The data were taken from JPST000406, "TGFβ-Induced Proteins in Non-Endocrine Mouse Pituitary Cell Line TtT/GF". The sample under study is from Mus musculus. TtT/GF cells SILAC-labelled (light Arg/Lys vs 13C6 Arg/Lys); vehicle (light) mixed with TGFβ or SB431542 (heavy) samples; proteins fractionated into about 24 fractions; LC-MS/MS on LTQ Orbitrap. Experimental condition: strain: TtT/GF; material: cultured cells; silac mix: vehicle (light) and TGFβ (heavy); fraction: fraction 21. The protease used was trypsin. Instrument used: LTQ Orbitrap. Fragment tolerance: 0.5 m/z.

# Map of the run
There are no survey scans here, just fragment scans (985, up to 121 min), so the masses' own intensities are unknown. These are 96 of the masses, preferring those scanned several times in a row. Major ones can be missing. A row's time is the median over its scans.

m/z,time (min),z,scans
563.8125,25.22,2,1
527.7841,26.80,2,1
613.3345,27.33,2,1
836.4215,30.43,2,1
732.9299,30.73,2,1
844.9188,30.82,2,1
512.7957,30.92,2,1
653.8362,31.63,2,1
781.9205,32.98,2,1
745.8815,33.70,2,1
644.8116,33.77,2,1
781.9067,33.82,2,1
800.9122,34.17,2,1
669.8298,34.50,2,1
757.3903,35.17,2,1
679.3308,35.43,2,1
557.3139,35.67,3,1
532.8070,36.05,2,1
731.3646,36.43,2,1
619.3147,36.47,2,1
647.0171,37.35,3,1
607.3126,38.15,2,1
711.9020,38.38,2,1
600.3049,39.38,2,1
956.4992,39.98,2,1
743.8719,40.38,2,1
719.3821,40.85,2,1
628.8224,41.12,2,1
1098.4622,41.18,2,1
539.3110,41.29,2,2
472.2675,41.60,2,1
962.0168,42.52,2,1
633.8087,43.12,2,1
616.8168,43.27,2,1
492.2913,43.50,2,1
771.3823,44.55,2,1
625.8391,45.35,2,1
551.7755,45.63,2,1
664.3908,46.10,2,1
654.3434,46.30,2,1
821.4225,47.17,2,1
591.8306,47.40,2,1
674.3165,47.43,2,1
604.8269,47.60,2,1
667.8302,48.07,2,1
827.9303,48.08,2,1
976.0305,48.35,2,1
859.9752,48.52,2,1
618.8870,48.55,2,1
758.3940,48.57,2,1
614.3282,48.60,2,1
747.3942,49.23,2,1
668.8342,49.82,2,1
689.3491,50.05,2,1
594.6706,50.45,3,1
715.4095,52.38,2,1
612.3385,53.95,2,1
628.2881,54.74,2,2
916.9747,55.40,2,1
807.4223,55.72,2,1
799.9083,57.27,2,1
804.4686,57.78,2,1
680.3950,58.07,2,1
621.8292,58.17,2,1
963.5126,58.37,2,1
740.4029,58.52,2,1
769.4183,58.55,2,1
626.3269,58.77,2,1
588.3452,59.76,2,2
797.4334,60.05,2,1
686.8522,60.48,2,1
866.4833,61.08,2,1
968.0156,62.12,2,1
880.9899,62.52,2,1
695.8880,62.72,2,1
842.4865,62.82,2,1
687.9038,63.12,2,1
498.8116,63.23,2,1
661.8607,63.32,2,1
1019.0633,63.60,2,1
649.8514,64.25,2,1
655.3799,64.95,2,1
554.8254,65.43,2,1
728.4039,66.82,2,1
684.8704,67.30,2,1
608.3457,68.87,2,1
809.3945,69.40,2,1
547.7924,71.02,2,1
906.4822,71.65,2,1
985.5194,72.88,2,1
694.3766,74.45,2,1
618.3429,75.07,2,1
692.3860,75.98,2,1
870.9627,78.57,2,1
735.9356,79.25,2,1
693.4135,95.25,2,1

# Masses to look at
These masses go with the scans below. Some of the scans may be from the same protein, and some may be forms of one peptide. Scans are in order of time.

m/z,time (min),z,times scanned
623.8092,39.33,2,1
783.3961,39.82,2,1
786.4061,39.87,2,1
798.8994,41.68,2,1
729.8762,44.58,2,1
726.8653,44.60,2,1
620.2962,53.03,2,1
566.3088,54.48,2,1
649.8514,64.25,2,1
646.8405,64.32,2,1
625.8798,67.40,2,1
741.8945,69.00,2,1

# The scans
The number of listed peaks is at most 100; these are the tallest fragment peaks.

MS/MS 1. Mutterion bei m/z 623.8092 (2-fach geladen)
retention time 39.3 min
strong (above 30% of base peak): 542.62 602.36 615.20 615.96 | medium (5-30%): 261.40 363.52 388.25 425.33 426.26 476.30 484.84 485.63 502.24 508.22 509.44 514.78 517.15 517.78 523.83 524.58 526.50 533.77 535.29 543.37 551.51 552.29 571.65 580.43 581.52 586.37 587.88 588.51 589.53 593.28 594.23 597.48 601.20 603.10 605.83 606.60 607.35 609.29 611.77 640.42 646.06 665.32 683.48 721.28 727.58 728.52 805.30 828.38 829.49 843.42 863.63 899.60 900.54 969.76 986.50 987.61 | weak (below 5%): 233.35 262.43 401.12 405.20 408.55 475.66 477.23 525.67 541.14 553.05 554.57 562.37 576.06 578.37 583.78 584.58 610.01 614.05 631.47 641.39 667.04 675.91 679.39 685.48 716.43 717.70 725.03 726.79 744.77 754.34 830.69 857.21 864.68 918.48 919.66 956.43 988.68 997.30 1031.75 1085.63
Marked peaks: 425.33 (y(3)+), 426.26 (y(3)+ iso1), 502.24 (b(5)-H2O+), 526.50 (y(4)+), 542.62 (y(10)++), 615.20 (p-H2O++), 640.42 (y(5)+), 641.39 (y(5)+ iso1), 721.28 (b(7)+), 727.58 (y(6)+), 728.52 (y(6)+ iso1), 805.30 (b(8)-NH3+), 828.38 (y(7)+), 829.49 (y(7)+ iso1), 899.60 (y(8)+), 986.50 (y(9)+)
Matches:
1) YPSATSNTPFR(+6)	secure
Protein: Gem-associated protein 5 (Gemin5, Q8BX17)

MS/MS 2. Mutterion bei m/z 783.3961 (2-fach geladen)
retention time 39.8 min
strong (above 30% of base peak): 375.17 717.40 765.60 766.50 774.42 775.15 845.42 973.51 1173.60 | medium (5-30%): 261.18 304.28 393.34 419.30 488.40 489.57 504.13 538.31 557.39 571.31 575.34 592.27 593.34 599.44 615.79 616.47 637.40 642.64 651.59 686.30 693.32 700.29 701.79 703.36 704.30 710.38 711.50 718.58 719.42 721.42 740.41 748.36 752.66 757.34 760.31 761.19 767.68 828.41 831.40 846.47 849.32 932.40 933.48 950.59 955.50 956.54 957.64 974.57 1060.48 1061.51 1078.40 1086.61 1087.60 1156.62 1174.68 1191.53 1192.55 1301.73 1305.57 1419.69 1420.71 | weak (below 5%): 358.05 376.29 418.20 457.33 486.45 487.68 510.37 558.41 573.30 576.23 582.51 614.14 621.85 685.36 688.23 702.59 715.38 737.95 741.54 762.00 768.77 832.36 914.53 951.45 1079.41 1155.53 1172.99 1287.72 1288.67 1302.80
Marked peaks: 261.18 (y(2)+), 304.28 (b(3)-H2O+), 375.17 (y(3)+), 376.29 (y(3)+ iso1), 488.40 (y(4)+), 489.57 (y(4)+ iso1), 575.34 (b(6)-H2O+), 576.23 (b(6)-H2O+ iso1), 593.34 (b(6)+), 616.47 (y(5)+), 651.59 (y(13)++), 703.36 (b(7)-H2O+), 717.40 (y(6)+), 718.58 (y(6)+ iso1), 721.42 (b(7)+), 760.31 (b(8)-H2O+), 774.42 (p-H2O++), 828.41 (y(8)-NH3+), 831.40 (b(9)-H2O+), 845.42 (y(8)+), 846.47 (y(8)+ iso1), 849.32 (b(9)+), 932.40 (b(10)-H2O+), 950.59 (b(10)+), 955.50 (y(9)-H2O+), 956.54 (y(9)-NH3+), 957.64 (y(9)-NH3+ iso1), 973.51 (y(9)+), 974.57 (y(9)+ iso1), 1060.48 (b(11)-H2O+), 1078.40 (b(11)+), 1079.41 (b(11)+ iso1), 1086.61 (y(10)+), 1087.60 (y(10)+ iso1), 1155.53 (y(11)-H2O+), 1156.62 (y(11)-NH3+), 1173.60 (y(11)+), 1174.68 (y(11)+ iso1), 1191.53 (b(12)+), 1192.55 (b(12)+ iso1), 1287.72 (b(13)-H2O+), 1301.73 (y(13)+), 1302.80 (y(13)+ iso1), 1305.57 (b(13)+), 1419.69 (b(14)+), 1420.71 (b(14)+ iso1)
Matches:
1) YTGASLQGATQLNNK	secure
Protein: Histone deacetylase 3 (Hdac3, O88895)

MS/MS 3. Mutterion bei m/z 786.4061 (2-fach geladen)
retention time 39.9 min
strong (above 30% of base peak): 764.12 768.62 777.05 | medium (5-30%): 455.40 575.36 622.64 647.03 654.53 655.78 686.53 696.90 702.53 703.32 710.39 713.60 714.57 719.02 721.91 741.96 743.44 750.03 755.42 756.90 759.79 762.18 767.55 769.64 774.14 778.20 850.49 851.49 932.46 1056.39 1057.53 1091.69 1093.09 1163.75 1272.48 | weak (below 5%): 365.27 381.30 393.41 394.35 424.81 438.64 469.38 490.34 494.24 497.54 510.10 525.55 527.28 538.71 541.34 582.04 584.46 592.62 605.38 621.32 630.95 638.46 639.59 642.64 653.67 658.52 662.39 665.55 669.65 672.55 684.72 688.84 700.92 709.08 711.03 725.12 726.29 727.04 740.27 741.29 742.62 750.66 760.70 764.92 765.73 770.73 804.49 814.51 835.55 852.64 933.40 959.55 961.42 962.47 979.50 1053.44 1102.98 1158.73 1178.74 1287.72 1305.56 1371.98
Compared with scan 2, this peptide measures about 6.02 Da heavier. Shared peaks include scan 2's b(13)+. Moved by the same mass: scan 2's y(3)+ to 381.30, y(4)+ to 494.24, y(8)+ to 851.49, y(9)+ to 979.50.
Marked peaks: 365.27 (a(4)+), 381.30 (y(3)+), 494.24 (y(4)+), 575.36 (b(6)-H2O+), 605.38 (y(5)-NH3+), 703.32 (b(7)-H2O+), 777.05 (p-H2O++), 851.49 (y(8)+), 852.64 (y(8)+ iso1), 932.46 (b(10)-H2O+), 962.47 (y(9)-NH3+), 979.50 (y(9)+), 1287.72 (b(13)-H2O+), 1305.56 (b(13)+)
Matches:
1) YTGASLQGATQLNNK(+6)	secure
Protein: Histone deacetylase 3 (Hdac3, O88895)

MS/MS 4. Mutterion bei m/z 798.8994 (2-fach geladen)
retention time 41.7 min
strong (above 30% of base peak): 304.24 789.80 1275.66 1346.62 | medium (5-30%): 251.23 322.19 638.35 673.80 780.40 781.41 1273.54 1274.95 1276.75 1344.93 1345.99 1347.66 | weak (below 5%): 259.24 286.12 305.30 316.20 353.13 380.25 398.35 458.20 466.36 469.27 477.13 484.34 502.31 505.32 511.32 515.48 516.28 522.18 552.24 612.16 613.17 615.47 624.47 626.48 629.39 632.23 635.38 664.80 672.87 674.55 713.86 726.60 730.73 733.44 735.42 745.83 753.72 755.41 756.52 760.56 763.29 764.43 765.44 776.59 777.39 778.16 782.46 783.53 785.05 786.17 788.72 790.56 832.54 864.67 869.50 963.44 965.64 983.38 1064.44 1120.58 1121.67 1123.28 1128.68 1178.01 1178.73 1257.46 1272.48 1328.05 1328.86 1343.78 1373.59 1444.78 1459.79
Marked peaks: 251.23 (b(2)+), 304.24 (b(3)-H2O+), 322.19 (b(3)+), 516.28 (b(6)-NH3+), 638.35 (y(13)++), 673.80 (y(14)++), 733.44 (y(7)+), 789.80 (p-H2O++), 832.54 (y(8)+), 1121.67 (y(11)+), 1128.68 (b(11)+), 1275.66 (y(13)+), 1276.75 (y(13)+ iso1), 1346.62 (y(14)+), 1347.66 (y(14)+ iso1), 1444.78 (b(15)+), 1459.79 (y(15)+)
Matches:
1) HLAPGGTMVTYGGMAK(+6)	secure
Protein: Enoyl-[acyl-carrier-protein] reductase, mitochondrial (Mecr, Q9DCS3)

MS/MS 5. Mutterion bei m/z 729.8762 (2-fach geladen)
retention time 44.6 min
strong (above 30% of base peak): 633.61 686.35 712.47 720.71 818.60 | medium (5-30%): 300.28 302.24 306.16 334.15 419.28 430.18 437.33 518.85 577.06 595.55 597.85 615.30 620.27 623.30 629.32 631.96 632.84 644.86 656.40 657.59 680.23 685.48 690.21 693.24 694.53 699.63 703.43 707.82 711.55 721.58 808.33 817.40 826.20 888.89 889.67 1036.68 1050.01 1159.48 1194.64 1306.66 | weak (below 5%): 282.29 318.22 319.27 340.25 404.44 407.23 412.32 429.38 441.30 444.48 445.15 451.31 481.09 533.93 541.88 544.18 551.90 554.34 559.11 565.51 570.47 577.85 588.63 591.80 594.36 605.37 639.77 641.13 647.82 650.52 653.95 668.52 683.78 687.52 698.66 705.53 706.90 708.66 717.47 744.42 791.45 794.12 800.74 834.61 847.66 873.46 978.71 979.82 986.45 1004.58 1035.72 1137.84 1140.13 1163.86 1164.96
Marked peaks: 282.29 (y(2)-H2O+), 300.28 (y(2)+), 419.28 (y(3)-H2O+), 437.33 (y(3)+), 570.47 (b(5)+), 597.85 (y(11)++), 623.30 (b(6)-H2O+), 633.61 (y(5)+), 720.71 (p-H2O++), 808.33 (b(8)-H2O+), 818.60 (y(7)+), 826.20 (b(8)+), 889.67 (y(8)+), 1004.58 (b(10)-H2O+), 1036.68 (y(9)+), 1159.48 (b(11)+), 1194.64 (y(11)+), 1306.66 (b(12)+)
Matches:
1) YTGTFAGQPVHFK(+6)	secure
Protein: DNA topoisomerase 3-beta-1 (Top3b, Q9Z321)

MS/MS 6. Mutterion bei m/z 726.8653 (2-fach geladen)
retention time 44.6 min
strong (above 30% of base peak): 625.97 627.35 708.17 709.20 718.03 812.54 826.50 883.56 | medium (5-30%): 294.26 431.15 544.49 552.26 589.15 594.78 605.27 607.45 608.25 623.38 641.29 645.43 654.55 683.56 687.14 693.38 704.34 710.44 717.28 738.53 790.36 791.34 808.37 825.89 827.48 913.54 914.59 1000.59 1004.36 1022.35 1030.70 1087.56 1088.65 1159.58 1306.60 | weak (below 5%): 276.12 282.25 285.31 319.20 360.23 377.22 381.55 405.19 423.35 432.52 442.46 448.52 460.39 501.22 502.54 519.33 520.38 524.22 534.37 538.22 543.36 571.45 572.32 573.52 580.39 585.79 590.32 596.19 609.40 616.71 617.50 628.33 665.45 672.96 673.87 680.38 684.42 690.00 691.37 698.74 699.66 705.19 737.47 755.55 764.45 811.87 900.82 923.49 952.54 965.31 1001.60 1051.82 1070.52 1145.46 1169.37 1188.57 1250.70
Compared with scan 5, the neutral mass is about 6.02 Da lighter. Recurring here: scan 5's b(8)+, b(11)+ and b(12)+. Moved by the same mass: that scan's y(3)+ to 431.15, y(5)+ to 627.35, y(7)+ to 812.54, y(8)+ to 883.56, y(9)+ to 1030.70.
Marked peaks: 405.19 (b(4)-H2O+), 423.35 (b(4)+), 431.15 (y(3)+), 552.26 (b(5)-H2O+), 594.78 (y(11)++), 623.38 (b(6)-H2O+), 627.35 (y(5)+), 628.33 (y(5)+ iso1), 641.29 (b(6)+), 680.38 (b(7)-H2O+), 718.03 (p-H2O++), 755.55 (y(6)+), 808.37 (b(8)-H2O+), 812.54 (y(7)+), 826.50 (b(8)+), 827.48 (b(8)+ iso1), 883.56 (y(8)+), 923.49 (b(9)+), 1030.70 (y(9)+), 1159.58 (b(11)+), 1188.57 (y(11)+), 1306.60 (b(12)+)
Matches:
1) YTGTFAGQPVHFK	secure
Protein: DNA topoisomerase 3-beta-1 (Top3b, Q9Z321)

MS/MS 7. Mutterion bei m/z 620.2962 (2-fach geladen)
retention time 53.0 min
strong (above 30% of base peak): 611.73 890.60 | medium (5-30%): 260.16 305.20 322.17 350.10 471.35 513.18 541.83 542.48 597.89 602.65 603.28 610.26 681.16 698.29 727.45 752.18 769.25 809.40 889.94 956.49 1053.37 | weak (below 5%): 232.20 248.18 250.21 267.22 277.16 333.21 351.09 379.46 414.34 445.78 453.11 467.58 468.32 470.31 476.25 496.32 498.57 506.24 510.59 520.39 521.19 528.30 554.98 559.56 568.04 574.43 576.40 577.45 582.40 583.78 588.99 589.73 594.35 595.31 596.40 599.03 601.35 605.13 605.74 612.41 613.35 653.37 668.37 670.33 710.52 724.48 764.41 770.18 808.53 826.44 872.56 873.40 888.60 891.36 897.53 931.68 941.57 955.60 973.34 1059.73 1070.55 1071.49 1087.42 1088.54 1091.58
Marked peaks: 250.21 (y(2)-NH3+), 267.22 (y(2)+), 322.17 (a(2)+), 350.10 (b(2)+), 351.09 (b(2)+ iso1), 414.34 (y(3)+), 471.35 (y(4)+), 513.18 (b(3)+), 542.48 (y(5)+), 610.26 (b(4)-NH3+), 611.73 (p-H2O++), 613.35 (y(6)+), 670.33 (a(5)+), 681.16 (b(5)-NH3+), 698.29 (b(5)+), 727.45 (y(7)+), 752.18 (b(6)-NH3+), 769.25 (b(6)+), 770.18 (b(6)+ iso1), 809.40 (b(7)-NH3+), 873.40 (y(8)-NH3+), 890.60 (y(8)+), 956.49 (b(8)-NH3+), 1053.37 (y(9)+), 1087.42 (b(9)+)
Matches:
1) WYYNAAGFNK(+6)	secure
Protein: Cytochrome b-c1 complex subunit 7 (Uqcrb, Q9D855)

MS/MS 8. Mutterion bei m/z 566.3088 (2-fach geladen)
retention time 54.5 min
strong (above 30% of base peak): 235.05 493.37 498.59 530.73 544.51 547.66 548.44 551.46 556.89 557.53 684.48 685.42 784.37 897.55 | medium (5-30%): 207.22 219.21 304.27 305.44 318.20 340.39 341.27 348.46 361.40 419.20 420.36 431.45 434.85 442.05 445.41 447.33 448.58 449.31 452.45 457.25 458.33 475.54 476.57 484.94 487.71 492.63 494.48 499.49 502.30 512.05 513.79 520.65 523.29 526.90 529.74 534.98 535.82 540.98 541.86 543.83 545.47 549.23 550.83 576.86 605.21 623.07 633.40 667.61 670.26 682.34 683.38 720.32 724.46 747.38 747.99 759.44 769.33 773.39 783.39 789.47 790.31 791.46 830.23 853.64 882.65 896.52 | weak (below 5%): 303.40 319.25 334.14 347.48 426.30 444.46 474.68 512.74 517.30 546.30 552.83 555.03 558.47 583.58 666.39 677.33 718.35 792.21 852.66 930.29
Marked peaks: 207.22 (a(2)+), 235.05 (b(2)+), 341.27 (y(3)+), 447.33 (b(4)+), 557.53 (p-H2O++), 633.40 (b(5)+), 685.42 (y(6)+), 773.39 (b(7)-H2O+), 784.37 (y(7)+), 791.46 (b(7)+), 897.55 (y(8)+)
Matches:
1) YALVWGTSTK(+6)	secure
Protein: Developmentally-regulated GTP-binding protein 2 (Drg2, Q9QXB9)

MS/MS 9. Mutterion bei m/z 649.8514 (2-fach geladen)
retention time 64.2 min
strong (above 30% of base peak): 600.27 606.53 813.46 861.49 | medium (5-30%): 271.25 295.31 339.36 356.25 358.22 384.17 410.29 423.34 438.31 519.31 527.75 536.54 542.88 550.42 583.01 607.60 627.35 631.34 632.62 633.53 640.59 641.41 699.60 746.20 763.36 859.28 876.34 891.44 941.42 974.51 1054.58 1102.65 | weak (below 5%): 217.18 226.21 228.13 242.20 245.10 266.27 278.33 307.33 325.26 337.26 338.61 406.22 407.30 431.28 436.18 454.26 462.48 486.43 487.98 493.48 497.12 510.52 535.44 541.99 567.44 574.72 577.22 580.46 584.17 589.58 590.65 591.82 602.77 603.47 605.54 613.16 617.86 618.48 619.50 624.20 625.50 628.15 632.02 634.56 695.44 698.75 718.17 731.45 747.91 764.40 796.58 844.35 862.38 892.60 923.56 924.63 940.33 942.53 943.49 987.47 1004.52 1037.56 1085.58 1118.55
Marked peaks: 217.18 (a(2)+), 245.10 (b(2)+), 295.31 (y(2)+), 358.22 (b(3)+), 406.22 (y(3)-NH3+), 407.30 (y(3)-NH3+ iso1), 423.34 (y(3)+), 486.43 (b(4)+), 527.75 (y(8)++), 536.54 (y(4)+), 600.27 (b(5)+), 699.60 (y(5)+), 763.36 (b(6)+), 764.40 (b(6)+ iso1), 813.46 (y(6)+), 941.42 (y(7)+), 942.53 (y(7)+ iso1), 987.47 (b(8)-NH3+), 1004.52 (b(8)+), 1054.58 (y(8)+)
Matches:
1) MLLQNYLQNR(+6)	secure
Protein: Inositol 1,4,5-trisphosphate-gated calcium channel ITPR3 (Itpr3, P70227)

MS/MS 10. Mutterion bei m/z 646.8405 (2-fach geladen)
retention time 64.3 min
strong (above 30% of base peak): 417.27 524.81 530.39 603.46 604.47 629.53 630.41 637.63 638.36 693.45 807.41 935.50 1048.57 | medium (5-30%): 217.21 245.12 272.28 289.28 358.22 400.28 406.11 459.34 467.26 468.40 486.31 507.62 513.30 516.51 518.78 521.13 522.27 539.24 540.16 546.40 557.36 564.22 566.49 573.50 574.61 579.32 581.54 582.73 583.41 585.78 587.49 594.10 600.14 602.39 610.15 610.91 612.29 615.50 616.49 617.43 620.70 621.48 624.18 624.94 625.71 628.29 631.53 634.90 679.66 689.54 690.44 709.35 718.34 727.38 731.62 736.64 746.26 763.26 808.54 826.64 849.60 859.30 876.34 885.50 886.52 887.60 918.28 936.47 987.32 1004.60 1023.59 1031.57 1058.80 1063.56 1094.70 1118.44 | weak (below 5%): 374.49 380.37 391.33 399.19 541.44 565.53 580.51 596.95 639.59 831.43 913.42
Against scan 9, the neutral mass is about 6.02 Da lighter. The peaks in common include scan 9's b(2)+, b(3)+, b(4)+, b(6)+ and b(8)+. Shifted by that mass: scan 9's y(2)+ to 289.28, y(3)+ to 417.27, y(4)+ to 530.39, y(5)+ to 693.45, y(6)+ to 807.41.
Marked peaks: 217.21 (a(2)+), 245.12 (b(2)+), 289.28 (y(2)+), 358.22 (b(3)+), 399.19 (y(3)-H2O+), 400.28 (y(3)-NH3+), 417.27 (y(3)+), 486.31 (b(4)+), 513.30 (y(4)-NH3+), 524.81 (y(8)++), 530.39 (y(4)+), 581.54 (y(9)++), 583.41 (b(5)-NH3+), 637.63 (p-H2O++), 693.45 (y(5)+), 763.26 (b(6)+), 807.41 (y(6)+), 808.54 (y(6)+ iso1), 935.50 (y(7)+), 936.47 (y(7)+ iso1), 1004.60 (b(8)+), 1031.57 (y(8)-NH3+), 1048.57 (y(8)+)
Matches:
1) MLLQNYLQNR	secure
Protein: Inositol 1,4,5-trisphosphate-gated calcium channel ITPR3 (Itpr3, P70227)

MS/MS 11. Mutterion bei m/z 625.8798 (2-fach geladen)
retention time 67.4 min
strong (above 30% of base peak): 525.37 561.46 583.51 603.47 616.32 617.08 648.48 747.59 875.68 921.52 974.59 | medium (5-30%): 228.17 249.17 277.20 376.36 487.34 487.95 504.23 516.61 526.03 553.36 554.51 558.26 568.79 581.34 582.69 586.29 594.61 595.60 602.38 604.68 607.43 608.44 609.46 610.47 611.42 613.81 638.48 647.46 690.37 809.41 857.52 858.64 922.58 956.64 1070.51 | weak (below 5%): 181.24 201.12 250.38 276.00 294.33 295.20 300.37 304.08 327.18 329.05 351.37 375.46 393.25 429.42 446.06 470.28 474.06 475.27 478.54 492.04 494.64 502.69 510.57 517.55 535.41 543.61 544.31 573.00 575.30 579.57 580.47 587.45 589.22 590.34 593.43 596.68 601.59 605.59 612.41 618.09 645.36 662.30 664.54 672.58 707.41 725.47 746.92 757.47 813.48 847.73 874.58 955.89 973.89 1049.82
Marked peaks: 181.24 (y(1)+), 249.17 (a(2)+), 277.20 (b(2)+), 294.33 (y(2)+), 351.37 (y(3)+), 376.36 (b(3)+), 487.34 (b(4)-NH3+), 487.95 (y(9)++), 504.23 (b(4)+), 561.46 (y(5)+), 603.47 (b(5)+), 617.08 (p-H2O++), 648.48 (y(6)+), 690.37 (b(6)+), 747.59 (y(7)+), 857.52 (y(8)-H2O+), 875.68 (y(8)+), 956.64 (y(9)-H2O+), 974.59 (y(9)+)
Matches:
1) YIVQVSPLGIR(+6)	secure
Protein: Cleavage and polyadenylation specificity factor subunit 1 (Cpsf1, Q9EPU4)

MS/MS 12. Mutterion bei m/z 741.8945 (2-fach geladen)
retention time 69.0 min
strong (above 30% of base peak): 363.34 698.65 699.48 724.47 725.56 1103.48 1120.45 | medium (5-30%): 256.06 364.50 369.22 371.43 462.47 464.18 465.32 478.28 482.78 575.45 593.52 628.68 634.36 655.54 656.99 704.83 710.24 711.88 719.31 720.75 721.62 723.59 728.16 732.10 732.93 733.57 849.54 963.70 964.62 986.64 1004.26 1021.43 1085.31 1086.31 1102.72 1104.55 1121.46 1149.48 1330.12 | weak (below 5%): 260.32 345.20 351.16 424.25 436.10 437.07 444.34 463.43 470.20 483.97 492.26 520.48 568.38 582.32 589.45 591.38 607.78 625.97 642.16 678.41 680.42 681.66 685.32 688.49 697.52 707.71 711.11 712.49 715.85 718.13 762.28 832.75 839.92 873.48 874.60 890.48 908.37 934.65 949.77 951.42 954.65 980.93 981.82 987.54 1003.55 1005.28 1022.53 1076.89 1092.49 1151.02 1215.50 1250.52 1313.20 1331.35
Marked peaks: 363.34 (y(3)+), 364.50 (y(3)+ iso1), 462.47 (y(4)+), 463.43 (y(4)+ iso1), 492.26 (a(4)+), 520.48 (b(4)+), 593.52 (y(5)+), 634.36 (b(5)+), 656.99 (y(10)++), 849.54 (y(7)+), 873.48 (b(7)-NH3+), 874.60 (b(7)-NH3+ iso1), 890.48 (b(7)+), 963.70 (y(8)+), 964.62 (y(8)+ iso1), 1003.55 (b(8)-H2O+), 1021.43 (b(8)+), 1022.53 (b(8)+ iso1), 1102.72 (b(9)-H2O+), 1120.45 (b(9)+), 1121.46 (b(9)+ iso1), 1149.48 (y(9)+)
Matches:
1) LGYWNQQMVPIK(+6)	secure
Protein: Transcription elongation factor SPT5 (Supt5h, O55201)

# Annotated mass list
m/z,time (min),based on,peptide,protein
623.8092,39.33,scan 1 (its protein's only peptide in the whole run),YPSATSNTPFR(+6),Gemin5 (rests on one peptide)
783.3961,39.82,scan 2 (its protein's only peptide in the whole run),YTGASLQGATQLNNK,Hdac3 (rests on one peptide)
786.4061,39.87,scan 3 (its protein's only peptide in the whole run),YTGASLQGATQLNNK(+6),Hdac3 (rests on one peptide)
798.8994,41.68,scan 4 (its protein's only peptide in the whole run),HLAPGGTMVTYGGMAK(+6),Mecr (rests on one peptide)
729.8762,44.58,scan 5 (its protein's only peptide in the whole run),YTGTFAGQPVHFK(+6),Top3b (rests on one peptide)
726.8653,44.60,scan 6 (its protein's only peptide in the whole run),YTGTFAGQPVHFK,Top3b (rests on one peptide)
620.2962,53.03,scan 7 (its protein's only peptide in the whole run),WYYNAAGFNK(+6),Uqcrb (rests on one peptide)
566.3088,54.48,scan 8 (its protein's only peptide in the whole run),YALVWGTSTK(+6),Drg2 (rests on one peptide)
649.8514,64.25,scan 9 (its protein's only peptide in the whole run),MLLQNYLQNR(+6),Itpr3 (rests on one peptide)
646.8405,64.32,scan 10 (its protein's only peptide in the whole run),MLLQNYLQNR,Itpr3 (rests on one peptide)
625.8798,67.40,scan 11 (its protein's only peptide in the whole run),YIVQVSPLGIR(+6),Cpsf1 (rests on one peptide)
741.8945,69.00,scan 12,LGYWNQQMVPIK(+6),Supt5h